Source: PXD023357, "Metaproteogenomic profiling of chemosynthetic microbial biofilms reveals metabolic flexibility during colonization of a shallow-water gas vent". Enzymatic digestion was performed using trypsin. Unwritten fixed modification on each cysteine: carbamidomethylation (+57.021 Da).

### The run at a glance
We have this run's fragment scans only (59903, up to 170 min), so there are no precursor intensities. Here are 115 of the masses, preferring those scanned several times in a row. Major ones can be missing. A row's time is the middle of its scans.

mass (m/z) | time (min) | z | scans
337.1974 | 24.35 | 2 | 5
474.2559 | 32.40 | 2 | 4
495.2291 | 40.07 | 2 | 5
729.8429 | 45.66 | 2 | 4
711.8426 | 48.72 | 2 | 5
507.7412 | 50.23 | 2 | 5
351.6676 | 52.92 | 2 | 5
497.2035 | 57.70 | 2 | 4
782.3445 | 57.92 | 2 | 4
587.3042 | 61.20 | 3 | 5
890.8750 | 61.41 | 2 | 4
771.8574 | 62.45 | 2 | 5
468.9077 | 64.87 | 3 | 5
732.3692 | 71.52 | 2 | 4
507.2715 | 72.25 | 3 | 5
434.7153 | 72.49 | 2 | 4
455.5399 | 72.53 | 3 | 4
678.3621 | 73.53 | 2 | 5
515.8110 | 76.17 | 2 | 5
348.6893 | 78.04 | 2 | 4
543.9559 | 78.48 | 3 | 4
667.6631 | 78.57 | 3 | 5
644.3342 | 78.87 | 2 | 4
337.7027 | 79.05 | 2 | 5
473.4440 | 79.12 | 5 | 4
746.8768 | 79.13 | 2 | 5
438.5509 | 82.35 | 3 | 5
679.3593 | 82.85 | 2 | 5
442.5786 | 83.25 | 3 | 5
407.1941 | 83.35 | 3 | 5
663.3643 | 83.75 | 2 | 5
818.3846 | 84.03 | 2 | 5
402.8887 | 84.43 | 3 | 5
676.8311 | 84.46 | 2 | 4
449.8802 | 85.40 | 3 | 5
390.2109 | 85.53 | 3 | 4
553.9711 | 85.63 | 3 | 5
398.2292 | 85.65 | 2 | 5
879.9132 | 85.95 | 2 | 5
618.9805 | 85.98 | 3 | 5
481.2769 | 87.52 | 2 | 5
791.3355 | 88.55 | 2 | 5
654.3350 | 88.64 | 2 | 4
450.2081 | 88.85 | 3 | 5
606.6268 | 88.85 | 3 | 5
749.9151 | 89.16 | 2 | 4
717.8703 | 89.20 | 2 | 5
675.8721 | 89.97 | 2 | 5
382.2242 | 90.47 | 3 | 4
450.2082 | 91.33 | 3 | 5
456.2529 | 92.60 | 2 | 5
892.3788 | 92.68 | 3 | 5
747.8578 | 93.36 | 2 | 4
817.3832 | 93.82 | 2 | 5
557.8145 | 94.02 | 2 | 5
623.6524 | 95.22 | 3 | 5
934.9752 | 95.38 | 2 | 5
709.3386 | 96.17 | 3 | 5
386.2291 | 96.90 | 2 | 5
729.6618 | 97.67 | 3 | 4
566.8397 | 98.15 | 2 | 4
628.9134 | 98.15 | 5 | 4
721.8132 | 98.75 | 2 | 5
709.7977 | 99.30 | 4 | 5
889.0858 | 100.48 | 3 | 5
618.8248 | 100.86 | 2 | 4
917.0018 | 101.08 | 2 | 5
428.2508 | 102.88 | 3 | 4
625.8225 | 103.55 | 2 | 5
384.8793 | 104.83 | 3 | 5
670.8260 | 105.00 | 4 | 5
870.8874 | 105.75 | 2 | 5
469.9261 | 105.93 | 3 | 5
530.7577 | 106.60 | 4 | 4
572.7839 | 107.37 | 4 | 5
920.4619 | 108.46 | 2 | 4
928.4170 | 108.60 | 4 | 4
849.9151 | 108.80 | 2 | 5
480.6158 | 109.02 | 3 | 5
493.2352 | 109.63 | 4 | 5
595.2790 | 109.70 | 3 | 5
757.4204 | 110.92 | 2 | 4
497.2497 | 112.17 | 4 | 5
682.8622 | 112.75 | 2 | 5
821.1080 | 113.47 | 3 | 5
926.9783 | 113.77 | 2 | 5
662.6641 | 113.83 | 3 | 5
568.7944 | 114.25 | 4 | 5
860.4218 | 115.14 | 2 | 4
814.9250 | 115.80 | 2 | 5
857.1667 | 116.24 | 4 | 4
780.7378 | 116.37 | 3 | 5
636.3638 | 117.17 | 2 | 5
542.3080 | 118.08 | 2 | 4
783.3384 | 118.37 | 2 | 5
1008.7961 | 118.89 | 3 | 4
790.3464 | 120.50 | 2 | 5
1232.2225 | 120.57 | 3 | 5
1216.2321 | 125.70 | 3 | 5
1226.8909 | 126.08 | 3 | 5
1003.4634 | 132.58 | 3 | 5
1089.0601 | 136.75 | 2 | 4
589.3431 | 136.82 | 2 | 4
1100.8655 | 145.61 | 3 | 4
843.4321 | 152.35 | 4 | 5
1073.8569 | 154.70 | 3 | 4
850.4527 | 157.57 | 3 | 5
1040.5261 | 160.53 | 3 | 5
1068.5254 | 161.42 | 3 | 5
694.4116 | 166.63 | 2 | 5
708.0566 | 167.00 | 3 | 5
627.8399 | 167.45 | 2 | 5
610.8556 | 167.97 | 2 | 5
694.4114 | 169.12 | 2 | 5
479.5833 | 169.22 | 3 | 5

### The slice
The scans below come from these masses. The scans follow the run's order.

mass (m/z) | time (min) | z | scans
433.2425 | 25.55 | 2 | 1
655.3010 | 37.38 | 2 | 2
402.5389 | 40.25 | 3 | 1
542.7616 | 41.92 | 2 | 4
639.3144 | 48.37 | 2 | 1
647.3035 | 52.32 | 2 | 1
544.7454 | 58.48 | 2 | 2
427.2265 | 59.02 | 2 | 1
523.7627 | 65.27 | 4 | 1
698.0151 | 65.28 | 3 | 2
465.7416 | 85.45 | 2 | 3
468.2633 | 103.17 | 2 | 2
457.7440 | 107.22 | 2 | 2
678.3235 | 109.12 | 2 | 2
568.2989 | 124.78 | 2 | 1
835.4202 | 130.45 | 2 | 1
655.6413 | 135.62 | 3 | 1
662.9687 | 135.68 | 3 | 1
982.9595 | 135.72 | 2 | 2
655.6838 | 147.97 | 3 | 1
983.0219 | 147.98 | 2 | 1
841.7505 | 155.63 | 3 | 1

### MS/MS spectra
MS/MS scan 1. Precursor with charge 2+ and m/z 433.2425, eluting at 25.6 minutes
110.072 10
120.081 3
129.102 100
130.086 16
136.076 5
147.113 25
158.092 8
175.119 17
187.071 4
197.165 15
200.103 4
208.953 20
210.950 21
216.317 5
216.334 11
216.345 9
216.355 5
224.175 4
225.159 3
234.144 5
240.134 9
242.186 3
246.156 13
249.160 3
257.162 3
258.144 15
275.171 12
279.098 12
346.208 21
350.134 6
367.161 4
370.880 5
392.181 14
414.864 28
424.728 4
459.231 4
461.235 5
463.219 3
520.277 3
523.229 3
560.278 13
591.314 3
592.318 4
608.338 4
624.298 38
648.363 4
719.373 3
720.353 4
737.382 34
Peaks accounted for: y1-H2O (129.10), y5 (624.30), y6 (737.38), y1 (147.11), y3 (346.21), y1-NH3 (130.09), y2-NH3 (258.14), internal LYD (392.18), y2 (275.17), internal YDA (350.13), imm(Y) (136.08), y4 (461.24), parent-NH3 2+ (424.73), y6-NH3 (720.35), b2-H2O (224.18), b2 (242.19), b5 (591.31), internal LYDA (463.22), y2-H2O (257.16), b6 (719.37), b4 (520.28), b2-NH3 (225.16)
Plausible peptides:
1. KLYDAQK (confidence 0.99)

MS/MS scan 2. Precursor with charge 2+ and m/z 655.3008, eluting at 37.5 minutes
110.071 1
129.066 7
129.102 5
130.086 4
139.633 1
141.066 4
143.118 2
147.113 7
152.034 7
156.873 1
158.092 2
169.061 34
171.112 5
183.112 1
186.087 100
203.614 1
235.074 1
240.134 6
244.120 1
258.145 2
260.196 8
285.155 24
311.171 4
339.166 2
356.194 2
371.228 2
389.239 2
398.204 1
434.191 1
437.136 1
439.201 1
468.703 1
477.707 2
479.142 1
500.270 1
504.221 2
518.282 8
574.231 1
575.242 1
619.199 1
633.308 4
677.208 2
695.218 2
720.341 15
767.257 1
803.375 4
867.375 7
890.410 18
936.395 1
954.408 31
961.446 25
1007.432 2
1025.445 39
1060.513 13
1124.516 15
Peaks accounted for: none made
Plausible peptides: unknown

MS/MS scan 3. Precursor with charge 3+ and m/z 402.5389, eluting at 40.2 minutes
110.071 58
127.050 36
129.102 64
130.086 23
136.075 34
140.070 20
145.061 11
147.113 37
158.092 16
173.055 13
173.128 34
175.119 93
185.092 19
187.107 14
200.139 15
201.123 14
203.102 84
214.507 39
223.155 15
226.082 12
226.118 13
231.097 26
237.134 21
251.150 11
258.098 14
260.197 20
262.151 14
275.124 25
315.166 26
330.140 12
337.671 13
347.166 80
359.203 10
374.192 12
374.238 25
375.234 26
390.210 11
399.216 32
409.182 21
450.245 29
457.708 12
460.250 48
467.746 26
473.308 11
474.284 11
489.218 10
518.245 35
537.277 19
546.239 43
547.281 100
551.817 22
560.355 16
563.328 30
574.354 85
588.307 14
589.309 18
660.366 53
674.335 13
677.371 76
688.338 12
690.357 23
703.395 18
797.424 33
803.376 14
Peaks accounted for: y5 (547.28), y1 (175.12), y3 (347.17), imm(H) (110.07), y6 (660.37), y4 (460.25), b5 (546.24), a5 (518.25), y7 (797.42), y7 2+ (399.22), y8 2+ (467.75), b4 (409.18), y1-NH3 (158.09), b2 (173.06), y3-NH3 (330.14), internal VHH (374.19), y7-H2O 2+ (390.21), a2 (145.06), internal DVHH (489.22)
Plausible peptides:
1. GDVHHISIGDR (confidence 0.99)

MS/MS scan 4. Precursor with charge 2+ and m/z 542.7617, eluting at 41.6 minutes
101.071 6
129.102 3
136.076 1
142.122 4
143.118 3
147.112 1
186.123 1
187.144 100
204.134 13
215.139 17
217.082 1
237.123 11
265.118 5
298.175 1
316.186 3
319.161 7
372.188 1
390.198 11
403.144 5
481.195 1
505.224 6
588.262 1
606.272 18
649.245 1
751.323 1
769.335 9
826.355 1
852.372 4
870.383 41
Peaks accounted for: a2 (187.14), y8 (870.38), y6 (606.27), b2 (215.14), y2 (204.13), y4 (390.20), internal TY-CO (237.12), y7 (769.34), y5 (505.22), internal TDGE (403.14), internal TY (265.12), y8-H2O (852.37), b3 (316.19), y1-H2O (129.10), y6-H2O (588.26), y2-H2O (186.12), imm(Y) (136.08), y1 (147.11), internal TD (217.08), y4-H2O (372.19), y7-H2O (751.32), b3-H2O (298.18), internal TYTD (481.20)
Plausible peptides:
1. TITYTDGEGK (confidence 0.99)

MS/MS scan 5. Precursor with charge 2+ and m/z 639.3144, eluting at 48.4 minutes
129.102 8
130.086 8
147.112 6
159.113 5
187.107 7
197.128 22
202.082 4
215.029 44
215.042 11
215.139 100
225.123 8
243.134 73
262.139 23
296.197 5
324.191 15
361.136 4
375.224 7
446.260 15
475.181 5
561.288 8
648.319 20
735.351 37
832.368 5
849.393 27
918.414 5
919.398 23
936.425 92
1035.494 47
Peaks accounted for: a2 (215.14), y9 (936.43), b2 (243.13), y10 (1035.49), y7 (735.35), y8 (849.39), y2 (262.14), y9-NH3 (919.40), y6 (648.32), b3-H2O (324.19), y4 (446.26), b2-H2O (225.12), y5 (561.29), y1-NH3 (130.09), y1-H2O (129.10), internal VS (187.11), y3 (375.22), y1 (147.11), internal VS-CO (159.11), y9-H2O (918.41), b8 (832.37), internal SSDA (361.14), internal SN (202.08)
Plausible peptides:
1. ELVSNSSDALDK (confidence 0.50)
2. ELVSNSSDAIDK (confidence 0.50)
I/L variants: identical fragment masses.

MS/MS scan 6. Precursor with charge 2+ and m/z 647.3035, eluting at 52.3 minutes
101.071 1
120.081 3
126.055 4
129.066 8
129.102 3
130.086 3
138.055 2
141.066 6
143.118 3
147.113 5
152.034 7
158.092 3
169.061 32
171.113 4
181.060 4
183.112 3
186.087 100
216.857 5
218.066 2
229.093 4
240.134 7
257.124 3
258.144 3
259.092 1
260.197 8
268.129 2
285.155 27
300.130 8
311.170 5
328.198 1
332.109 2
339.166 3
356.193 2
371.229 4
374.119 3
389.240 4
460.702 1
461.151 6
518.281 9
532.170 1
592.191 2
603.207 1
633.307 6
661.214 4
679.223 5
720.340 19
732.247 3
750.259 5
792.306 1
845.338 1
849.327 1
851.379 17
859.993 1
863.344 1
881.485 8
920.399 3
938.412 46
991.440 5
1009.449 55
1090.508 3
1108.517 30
Peaks accounted for: none made
Plausible peptides: unidentified

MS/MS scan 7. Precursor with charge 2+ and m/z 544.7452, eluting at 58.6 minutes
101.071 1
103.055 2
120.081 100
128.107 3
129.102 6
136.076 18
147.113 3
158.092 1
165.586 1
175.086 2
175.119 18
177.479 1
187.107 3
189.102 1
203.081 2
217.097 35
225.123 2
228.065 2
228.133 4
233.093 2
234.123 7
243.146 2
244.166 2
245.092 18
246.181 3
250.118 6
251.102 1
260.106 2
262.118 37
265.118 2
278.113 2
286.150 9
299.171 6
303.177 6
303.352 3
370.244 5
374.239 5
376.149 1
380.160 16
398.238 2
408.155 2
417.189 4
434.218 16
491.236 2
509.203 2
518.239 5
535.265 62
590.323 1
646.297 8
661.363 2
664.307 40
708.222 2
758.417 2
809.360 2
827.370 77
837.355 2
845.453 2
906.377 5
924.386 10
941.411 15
Peaks accounted for: imm(F) (120.08), y6 (827.37), y4 (535.27), y5 (664.31), b2 (262.12), y1 (175.12), b2-NH3 (245.09), imm(Y) (136.08), y3 (434.22), y7 (941.41), y7-NH3 (924.39), y2-NH3 (286.15), y5-H2O (646.30), a2 (234.12), y2 (303.18), internal NY-CO (250.12), y4-NH3 (518.24), y3-NH3 (417.19), b3-NH3 (408.16), internal TM (233.09), y6-H2O (809.36), internal NY (278.11), internal MQ (260.11), imm(Q) (101.07), y1-NH3 (158.09)
Plausible peptides:
1. FNYETMQR (confidence 0.99)

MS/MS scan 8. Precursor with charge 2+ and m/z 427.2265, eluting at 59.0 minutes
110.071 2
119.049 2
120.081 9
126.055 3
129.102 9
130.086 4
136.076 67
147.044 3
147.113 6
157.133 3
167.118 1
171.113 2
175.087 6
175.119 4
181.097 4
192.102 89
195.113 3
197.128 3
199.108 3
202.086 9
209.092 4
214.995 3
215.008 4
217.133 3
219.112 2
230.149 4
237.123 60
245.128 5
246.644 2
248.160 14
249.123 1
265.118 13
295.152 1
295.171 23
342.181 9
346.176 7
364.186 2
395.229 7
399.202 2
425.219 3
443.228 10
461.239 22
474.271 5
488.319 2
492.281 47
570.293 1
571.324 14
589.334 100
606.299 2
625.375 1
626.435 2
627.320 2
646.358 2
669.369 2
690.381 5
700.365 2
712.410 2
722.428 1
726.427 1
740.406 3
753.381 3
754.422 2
Peaks accounted for: y5 (589.33), imm(Y) (136.08), a2 (237.12), y4 (492.28), y5 2+ (295.17), y2 (248.16), y5-H2O (571.32), b2 (265.12), internal TPPF (443.23), internal PPF (342.18), imm(F) (120.08), y1-H2O (129.10), y3 (395.23), internal PFT (346.18), y1 (147.11), y4-H2O (474.27), internal PF (245.13), y6 (690.38), y2-H2O (230.15), internal TP-H2O (181.10), y1-NH3 (130.09), internal PF-CO (217.13), internal TP (199.11), internal PP (195.11), internal TP-CO (171.11), y4 2+ (246.64), internal FT (249.12), internal PP-CO (167.12)
Plausible peptides:
1. YTPPFTK (confidence 0.99)

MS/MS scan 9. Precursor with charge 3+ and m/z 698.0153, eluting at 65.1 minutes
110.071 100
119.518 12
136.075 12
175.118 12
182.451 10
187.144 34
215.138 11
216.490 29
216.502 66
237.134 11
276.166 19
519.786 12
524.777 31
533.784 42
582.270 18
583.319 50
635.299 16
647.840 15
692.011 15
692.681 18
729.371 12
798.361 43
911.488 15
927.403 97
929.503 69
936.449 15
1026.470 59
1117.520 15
Peaks accounted for: imm(H) (110.07), y7 (927.40), b9 (929.50), y8 (1026.47), b11 2+ (583.32), y6 (798.36), b10 2+ (533.78), internal IT-CO (187.14), b10-H2O 2+ (524.78), y2 (276.17), y9 2+ (582.27), y5 (635.30), b12 2+ (647.84), b9-H2O (911.49), parent-H2O 3+ (692.01), b13 2+ (729.37), imm(Y) (136.08), y1 (175.12), internal IT (215.14), internal HV (237.13)
Plausible peptides:
1. ERGITIATSHVEYETETR (confidence 0.90)

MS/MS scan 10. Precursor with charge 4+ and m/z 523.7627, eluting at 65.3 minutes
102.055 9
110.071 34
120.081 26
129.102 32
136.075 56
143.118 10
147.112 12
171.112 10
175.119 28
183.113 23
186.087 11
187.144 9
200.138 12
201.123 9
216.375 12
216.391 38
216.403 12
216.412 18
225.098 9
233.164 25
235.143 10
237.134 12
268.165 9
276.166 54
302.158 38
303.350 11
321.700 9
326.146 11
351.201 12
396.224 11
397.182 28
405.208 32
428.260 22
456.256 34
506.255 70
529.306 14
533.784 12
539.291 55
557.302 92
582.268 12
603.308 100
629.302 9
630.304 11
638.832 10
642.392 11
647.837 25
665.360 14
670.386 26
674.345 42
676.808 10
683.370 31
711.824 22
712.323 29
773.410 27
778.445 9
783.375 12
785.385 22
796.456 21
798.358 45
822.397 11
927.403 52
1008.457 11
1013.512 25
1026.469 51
The same neutral mass as scan 9, at another charge and at about the same time. The peaks in common include that scan's b10 2+, b12 2+, y1, y2, y6, y7, y8 and y9 2+.
Peaks accounted for: b5 (557.30), y4 (506.26), imm(Y) (136.08), b5-H2O (539.29), y2 (276.17), y7 (927.40), y8 (1026.47), y6 (798.36), b4 (456.26), imm(H) (110.07), y3 (405.21), y12 2+ 13C (712.32), internal ATSH (397.18), y1 (175.12), b6 (670.39), b12 2+ (647.84), b14-NH3 2+ (785.39), y12 2+ (711.82), a4 (428.26), a5 (529.31), b10 2+ (533.78), internal HV (237.13), y9 2+ (582.27), b3-NH3 (326.15), a6 (642.39), y8-H2O (1008.46), internal GI-CO (143.12), internal GI (171.11), b12-H2O 2+ (638.83), internal SH (225.10), a1 (102.06)
Plausible peptides:
1. ERGITIATSHVEYETETR (confidence 0.99)
Another precursor seems to contribute: EKPSVAAIVAPTSGNK, 3+, precursor 523.63. Ions: y1 (147.11), y6 (603.31), y7 (674.35), b7 (683.37), y8 (773.41), b8 (796.46)

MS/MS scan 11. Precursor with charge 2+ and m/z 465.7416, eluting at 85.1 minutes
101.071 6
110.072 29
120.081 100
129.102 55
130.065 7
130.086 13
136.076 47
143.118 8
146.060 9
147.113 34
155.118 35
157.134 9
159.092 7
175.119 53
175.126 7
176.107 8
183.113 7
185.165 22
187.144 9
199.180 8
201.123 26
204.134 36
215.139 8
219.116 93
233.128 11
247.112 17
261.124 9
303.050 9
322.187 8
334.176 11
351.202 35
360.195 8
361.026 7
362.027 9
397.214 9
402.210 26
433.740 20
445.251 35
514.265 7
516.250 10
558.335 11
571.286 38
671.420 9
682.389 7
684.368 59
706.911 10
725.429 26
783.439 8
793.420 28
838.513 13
Peaks accounted for: imm(F) (120.08), a2 (219.12), y6 (684.37), y1-H2O (129.10), imm(Y) (136.08), y5 (571.29), y2 (204.13), y3 (351.20), y1 (147.11), parent-CH4SO 2+ (433.74), b2 (247.11), y1-NH3 (130.09), y3-NH3 (334.18), b3 (360.20), y7 (783.44), y4 (514.27), b2-CH4SO (183.11)
Plausible peptides:
1. M[Oxidation]VLGYFGK (confidence 0.99)

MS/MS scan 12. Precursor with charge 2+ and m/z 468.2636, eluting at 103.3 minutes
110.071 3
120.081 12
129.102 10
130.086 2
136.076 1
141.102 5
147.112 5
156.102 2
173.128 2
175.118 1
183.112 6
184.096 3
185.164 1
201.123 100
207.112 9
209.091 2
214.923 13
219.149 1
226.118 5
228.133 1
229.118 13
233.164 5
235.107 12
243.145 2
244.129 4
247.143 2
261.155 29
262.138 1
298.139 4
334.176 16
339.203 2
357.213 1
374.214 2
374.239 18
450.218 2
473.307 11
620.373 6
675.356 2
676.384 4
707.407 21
Peaks accounted for: a2 (201.12), y2 (261.16), y6 (707.41), y3 (374.24), internal SFV (334.18), b2 (229.12), internal SF (235.11), imm(F) (120.08), y4 (473.31), y1-H2O (129.10), internal SF-CO (207.11), y5 (620.37), y1 (147.11), y2-NH3 (244.13), b3-H2O (298.14), y1-NH3 (130.09), y2-H2O (243.15), internal FV (247.14), internal FV-CO (219.15), internal IN (228.13), y3-NH3 (357.21)
Plausible peptides:
1. DLSFVINK (confidence 0.95)

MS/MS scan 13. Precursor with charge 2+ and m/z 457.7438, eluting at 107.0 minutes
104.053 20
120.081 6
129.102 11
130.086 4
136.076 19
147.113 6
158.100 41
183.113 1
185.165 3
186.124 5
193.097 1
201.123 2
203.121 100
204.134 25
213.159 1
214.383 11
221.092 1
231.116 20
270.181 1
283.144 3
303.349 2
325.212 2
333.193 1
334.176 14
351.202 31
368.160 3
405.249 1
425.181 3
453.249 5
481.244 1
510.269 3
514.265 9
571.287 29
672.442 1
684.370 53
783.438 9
Compared with scan 11, the neutral mass is about 16.00 Da lighter. Recurring here: scan 11's y1, y2, y3, y4, y5, y6 and y7. Moved by the same mass: scan 11's b2 to 231.12.
Peaks accounted for: a2 (203.12), y6 (684.37), y3 (351.20), y5 (571.29), y2 (204.13), imm(M) (104.05), b2 (231.12), imm(Y) (136.08), y3-NH3 (334.18), y1-H2O (129.10), y4 (514.27), y7 (783.44), imm(F) (120.08), y1 (147.11), y2-H2O (186.12), y1-NH3 (130.09), internal GYF (368.16), internal VL-CO (185.17), internal GYFG (425.18), y3-H2O (333.19), internal GY (221.09), internal VL (213.16), internal GY-CO (193.10), internal VLG (270.18), internal LGYF (481.24)
Plausible peptides:
1. MVLGYFGK (confidence 0.99)

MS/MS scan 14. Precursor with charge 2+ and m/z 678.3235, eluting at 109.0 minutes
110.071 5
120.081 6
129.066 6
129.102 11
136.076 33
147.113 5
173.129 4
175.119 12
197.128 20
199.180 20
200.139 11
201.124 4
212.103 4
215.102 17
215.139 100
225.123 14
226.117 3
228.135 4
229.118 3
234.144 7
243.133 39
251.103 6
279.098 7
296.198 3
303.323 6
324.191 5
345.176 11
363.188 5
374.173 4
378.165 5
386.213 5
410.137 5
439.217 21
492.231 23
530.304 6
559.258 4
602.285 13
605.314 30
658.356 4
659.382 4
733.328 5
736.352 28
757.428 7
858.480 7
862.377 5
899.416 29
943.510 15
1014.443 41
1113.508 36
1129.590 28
Peaks accounted for: a2 (215.14), y8 (1014.44), b2 (243.13), y9 (1113.51), imm(Y) (136.08), y5 (605.31), y7 (899.42), y6 (736.35), y4 (492.23), b4-H2O (439.22), internal VD (215.10), b2-H2O (225.12), b5-H2O (602.29), y1-H2O (129.10), y3-H2O (345.18), y2 (234.14), internal DY (279.10), internal DY-CO (251.10), internal DYM (410.14), b6-H2O (733.33), y1 (147.11), b3-H2O (324.19), y3 (363.19), internal VDY (378.17), internal MLE (374.17)
Plausible peptides:
1. EIVDYMLEESK (confidence 0.99)

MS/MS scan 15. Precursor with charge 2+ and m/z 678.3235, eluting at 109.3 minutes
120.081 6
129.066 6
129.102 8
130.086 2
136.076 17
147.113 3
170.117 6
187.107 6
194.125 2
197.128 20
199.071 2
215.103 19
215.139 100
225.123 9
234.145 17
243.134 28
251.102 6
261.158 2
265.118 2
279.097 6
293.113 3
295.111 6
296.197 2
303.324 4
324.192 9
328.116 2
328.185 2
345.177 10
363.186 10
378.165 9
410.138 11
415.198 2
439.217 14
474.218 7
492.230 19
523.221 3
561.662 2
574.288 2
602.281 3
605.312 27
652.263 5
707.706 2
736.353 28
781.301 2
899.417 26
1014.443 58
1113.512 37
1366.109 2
Same precursor as scan 14 and at about the same time. Shared peaks include scan 14's y2, y3, y4, y5, y6, y7, y8 and y9.
Peaks accounted for: a2 (215.14), y8 (1014.44), y9 (1113.51), y6 (736.35), b2 (243.13), y5 (605.31), y7 (899.42), internal VD (215.10), y4 (492.23), imm(Y) (136.08), y2 (234.15), b4-H2O (439.22), internal DYM (410.14), y3 (363.19), y3-H2O (345.18), internal VDY (378.17), b2-H2O (225.12), b3-H2O (324.19), y1-H2O (129.10), y4-H2O (474.22), internal DY-CO (251.10), internal DY (279.10), internal VD-CO (187.11), internal YM (295.11), y1 (147.11), internal DYML (523.22), b5-H2O (602.28), y1-NH3 (130.09), internal IVD (328.19)
Plausible peptides:
1. EIVDYMLEESK (confidence 0.99)

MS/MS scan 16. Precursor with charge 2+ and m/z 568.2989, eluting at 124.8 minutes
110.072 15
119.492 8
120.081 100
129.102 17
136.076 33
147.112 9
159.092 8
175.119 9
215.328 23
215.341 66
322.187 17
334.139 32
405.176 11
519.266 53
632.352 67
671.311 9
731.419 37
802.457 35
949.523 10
Peaks accounted for: imm(F) (120.08), y5 (632.35), y4 (519.27), y6 (731.42), y7 (802.46), b3 (334.14), b4 (405.18), y8 (949.52), y1 (175.12), imm(W) (159.09)
Plausible peptides:
1. ADFAVIGTWR (confidence 0.99)

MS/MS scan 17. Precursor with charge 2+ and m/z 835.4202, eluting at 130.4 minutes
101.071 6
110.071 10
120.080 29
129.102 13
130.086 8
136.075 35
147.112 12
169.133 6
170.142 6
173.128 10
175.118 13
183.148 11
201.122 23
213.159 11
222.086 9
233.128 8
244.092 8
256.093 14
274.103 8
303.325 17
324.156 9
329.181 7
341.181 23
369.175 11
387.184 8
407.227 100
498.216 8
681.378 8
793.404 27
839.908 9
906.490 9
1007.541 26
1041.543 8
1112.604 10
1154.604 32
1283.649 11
Peaks accounted for: y3 (407.23), imm(Y) (136.08), y10 (1154.60), imm(F) (120.08), y7 (793.40), y9 (1007.54), internal SL (201.12), b3-H2O (256.09), y1-H2O (129.10), y1 (147.11), b4-H2O (369.18), y11 (1283.65), internal SL-CO (173.13), y8 (906.49), b4 (387.18), b3 (274.10), b5-H2O (498.22), y1-NH3 (130.09)
Plausible peptides:
1. EGSLEFTIGESIPYK (confidence 0.99)

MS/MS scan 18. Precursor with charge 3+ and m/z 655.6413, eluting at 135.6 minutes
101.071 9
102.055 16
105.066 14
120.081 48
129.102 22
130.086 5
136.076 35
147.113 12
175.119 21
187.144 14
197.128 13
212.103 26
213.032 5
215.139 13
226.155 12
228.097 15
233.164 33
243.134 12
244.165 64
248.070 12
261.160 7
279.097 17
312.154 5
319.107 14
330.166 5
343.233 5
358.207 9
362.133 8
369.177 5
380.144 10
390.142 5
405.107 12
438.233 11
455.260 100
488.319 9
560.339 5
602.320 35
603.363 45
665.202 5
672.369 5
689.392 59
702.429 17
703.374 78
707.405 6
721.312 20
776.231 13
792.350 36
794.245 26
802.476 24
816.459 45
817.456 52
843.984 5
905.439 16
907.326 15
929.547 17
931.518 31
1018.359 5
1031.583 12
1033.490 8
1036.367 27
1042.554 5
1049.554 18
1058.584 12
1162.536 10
Peaks accounted for: y4 (455.26), y6 (703.37), y2 (244.17), imm(F) (120.08), y7 (816.46), b9 (1036.37), internal PN (212.10), b7 (794.25), y1-H2O (129.10), y8 (929.55), imm(E) (102.06), b8 (907.33), b3 (319.11), internal LT-CO (187.14), b7-H2O (776.23), internal LT (215.14), internal LT-H2O (197.13), internal EL (243.13), y1 (147.11), internal CDE (405.11), b2 (248.07), y2-H2O (226.16), y9 (1058.58), y4-NH3 (438.23), y3 (358.21), b4 (390.14), b6 (665.20), b9-H2O (1018.36), y1-NH3 (130.09)
Plausible peptides:
1. SCAACDELELLTFPNPK (confidence 0.99)

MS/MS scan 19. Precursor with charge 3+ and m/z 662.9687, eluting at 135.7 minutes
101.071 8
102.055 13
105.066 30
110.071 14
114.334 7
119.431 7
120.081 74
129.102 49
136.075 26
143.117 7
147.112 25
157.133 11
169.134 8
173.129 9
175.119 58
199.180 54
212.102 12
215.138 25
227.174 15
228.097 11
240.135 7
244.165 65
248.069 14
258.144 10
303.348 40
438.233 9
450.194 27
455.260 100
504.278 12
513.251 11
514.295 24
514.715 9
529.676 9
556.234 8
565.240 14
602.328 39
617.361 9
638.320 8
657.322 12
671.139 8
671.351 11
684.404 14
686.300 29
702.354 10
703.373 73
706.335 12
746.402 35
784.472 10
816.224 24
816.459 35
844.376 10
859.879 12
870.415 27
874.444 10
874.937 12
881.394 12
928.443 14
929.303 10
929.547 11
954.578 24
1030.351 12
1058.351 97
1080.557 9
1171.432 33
Compared with scan 18, the neutral mass is about 21.98 Da heavier. Shared peaks include scan 18's b2, y1, y2, y4, y6, y7 and y8. Shifted by that mass: scan 18's b7 to 816.22, b8 to 929.30, b9 to 1058.35.
Peaks accounted for: y4 (455.26), b9 (1058.35), imm(F) (120.08), y6 (703.37), y2 (244.17), internal LL-CO (199.18), y1-H2O (129.10), y5 (602.33), y7 (816.46), b10 (1171.43), y15 2+ (870.42), y1 (147.11), internal LT (215.14), b7 (816.22), internal LL (227.17), b2 (248.07), imm(E) (102.06), internal PN (212.10), a9 (1030.35), y8 (929.55), b8 (929.30), y4-NH3 (438.23)
Plausible peptides:
1. SCAACDELELLTFPNPK plus a sodium ion in place of a proton (+21.982 Da), site not determined (confidence 0.90)

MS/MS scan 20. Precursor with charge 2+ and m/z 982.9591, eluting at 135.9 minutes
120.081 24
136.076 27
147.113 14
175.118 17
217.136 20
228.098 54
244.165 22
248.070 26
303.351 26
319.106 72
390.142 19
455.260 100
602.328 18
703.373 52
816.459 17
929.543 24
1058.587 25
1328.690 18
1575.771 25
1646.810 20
The same neutral mass as scan 18, at another charge and at about the same time. Shared peaks include that scan's b4, y1, y2, y4, y6, y7, y8 and y9.
Peaks accounted for: y4 (455.26), b3 (319.11), y6 (703.37), b2 (248.07), y9 (1058.59), y13 (1575.77), imm(F) (120.08), y8 (929.54), y2 (244.17), y14 (1646.81), b4 (390.14), y5 (602.33), y7 (816.46), y1 (147.11)
Plausible peptides:
1. SCAACDELELLTFPNPK (confidence 0.99)

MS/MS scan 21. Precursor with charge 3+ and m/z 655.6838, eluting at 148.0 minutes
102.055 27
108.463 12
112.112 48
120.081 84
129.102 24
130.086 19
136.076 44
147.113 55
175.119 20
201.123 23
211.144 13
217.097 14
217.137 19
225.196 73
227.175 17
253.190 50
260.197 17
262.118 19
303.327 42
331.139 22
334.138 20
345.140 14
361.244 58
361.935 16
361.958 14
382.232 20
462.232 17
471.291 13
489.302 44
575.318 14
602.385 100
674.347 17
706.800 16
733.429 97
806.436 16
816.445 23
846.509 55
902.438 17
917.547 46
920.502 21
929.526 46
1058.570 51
Peaks accounted for: y5 (602.39), y6 (733.43), imm(F) (120.08), y3 (361.24), y7 (846.51), y1 (147.11), y8 (917.55), y4 (489.30), imm(E) (102.06), y1-H2O (129.10), internal SL (201.12), b3-H2O (331.14), b2 (262.12), y1-NH3 (130.09), b4 (462.23), y2 (260.20), internal LI (227.18), b5 (575.32), internal TNE (345.14), y4-H2O (471.29)
Plausible peptides:
1. FNSLITNEEALMLQTLK (confidence 0.99)

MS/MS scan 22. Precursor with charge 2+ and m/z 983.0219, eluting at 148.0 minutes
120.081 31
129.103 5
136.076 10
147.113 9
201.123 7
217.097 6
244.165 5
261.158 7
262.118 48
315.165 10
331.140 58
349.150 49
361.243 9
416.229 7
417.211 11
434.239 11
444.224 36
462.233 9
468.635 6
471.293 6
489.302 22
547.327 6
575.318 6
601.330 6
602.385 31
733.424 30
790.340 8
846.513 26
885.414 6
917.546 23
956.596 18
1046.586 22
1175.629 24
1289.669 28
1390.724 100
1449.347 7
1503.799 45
Same neutral mass as scan 21, in a different charge state and at about the same time. The peaks in common include that scan's b5, y1, y3, y4, y5, y6, y7 and y8.
Peaks accounted for: y12 (1390.72), b3-H2O (331.14), b3 (349.15), b2 (262.12), y13 (1503.80), b4-H2O (444.22), y5 (602.39), imm(F) (120.08), y6 (733.42), y11 (1289.67), y7 (846.51), y10 (1175.63), y8 (917.55), y9 (1046.59), y4 (489.30), a4 (434.24), internal NSL (315.17), y3 (361.24), y1 (147.11), b4 (462.23), internal SL (201.12), b5 (575.32), y4-H2O (471.29), y1-H2O (129.10)
Plausible peptides:
1. FNSLITNEEALMLQTLK (confidence 0.99)

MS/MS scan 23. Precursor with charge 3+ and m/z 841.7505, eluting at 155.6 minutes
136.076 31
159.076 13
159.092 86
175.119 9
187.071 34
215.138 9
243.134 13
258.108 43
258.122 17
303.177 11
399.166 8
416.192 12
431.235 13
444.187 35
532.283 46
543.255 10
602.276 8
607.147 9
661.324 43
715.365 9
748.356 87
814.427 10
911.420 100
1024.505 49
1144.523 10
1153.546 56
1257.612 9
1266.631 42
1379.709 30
Peaks accounted for: y7 (911.42), y6 (748.36), imm(W) (159.09), y9 (1153.55), y8 (1024.51), y4 (532.28), y5 (661.32), y10 (1266.63), imm(Y) (136.08), internal AW (258.12), internal IE (243.13), y3 (431.24), y2 (303.18), internal IE-CO (215.14), y1 (175.12), b12 (1257.61)
Plausible peptides:
1. EAAWVGSTDQIVIELYSETQQR (confidence 0.90)

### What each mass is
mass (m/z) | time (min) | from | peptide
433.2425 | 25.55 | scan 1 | KLYDAQK
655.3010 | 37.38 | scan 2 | unlabelled
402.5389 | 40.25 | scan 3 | GDVHHISIGDR
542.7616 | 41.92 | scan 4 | TITYTDGEGK
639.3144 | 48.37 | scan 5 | ELVSNSSDALDK (I or L uncertain)
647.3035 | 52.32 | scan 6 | unlabelled
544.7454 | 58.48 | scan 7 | FNYETMQR
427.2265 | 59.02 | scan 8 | YTPPFTK
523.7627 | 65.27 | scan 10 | ERGITIATSHVEYETETR
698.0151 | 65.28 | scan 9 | ERGITIATSHVEYETETR
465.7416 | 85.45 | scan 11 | M[Oxidation]VLGYFGK
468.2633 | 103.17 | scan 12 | DLSFVINK
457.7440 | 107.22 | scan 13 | MVLGYFGK
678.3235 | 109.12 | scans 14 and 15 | EIVDYMLEESK
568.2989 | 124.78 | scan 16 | ADFAVIGTWR
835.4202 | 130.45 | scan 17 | EGSLEFTIGESIPYK
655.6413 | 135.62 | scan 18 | SCAACDELELLTFPNPK
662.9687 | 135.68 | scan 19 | SCAACDELELLTFPNPK plus a sodium ion in place of a proton (+21.982 Da), site not determined
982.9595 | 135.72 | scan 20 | SCAACDELELLTFPNPK
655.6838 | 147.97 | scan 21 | FNSLITNEEALMLQTLK
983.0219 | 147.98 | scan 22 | FNSLITNEEALMLQTLK
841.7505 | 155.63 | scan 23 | EAAWVGSTDQIVIELYSETQQR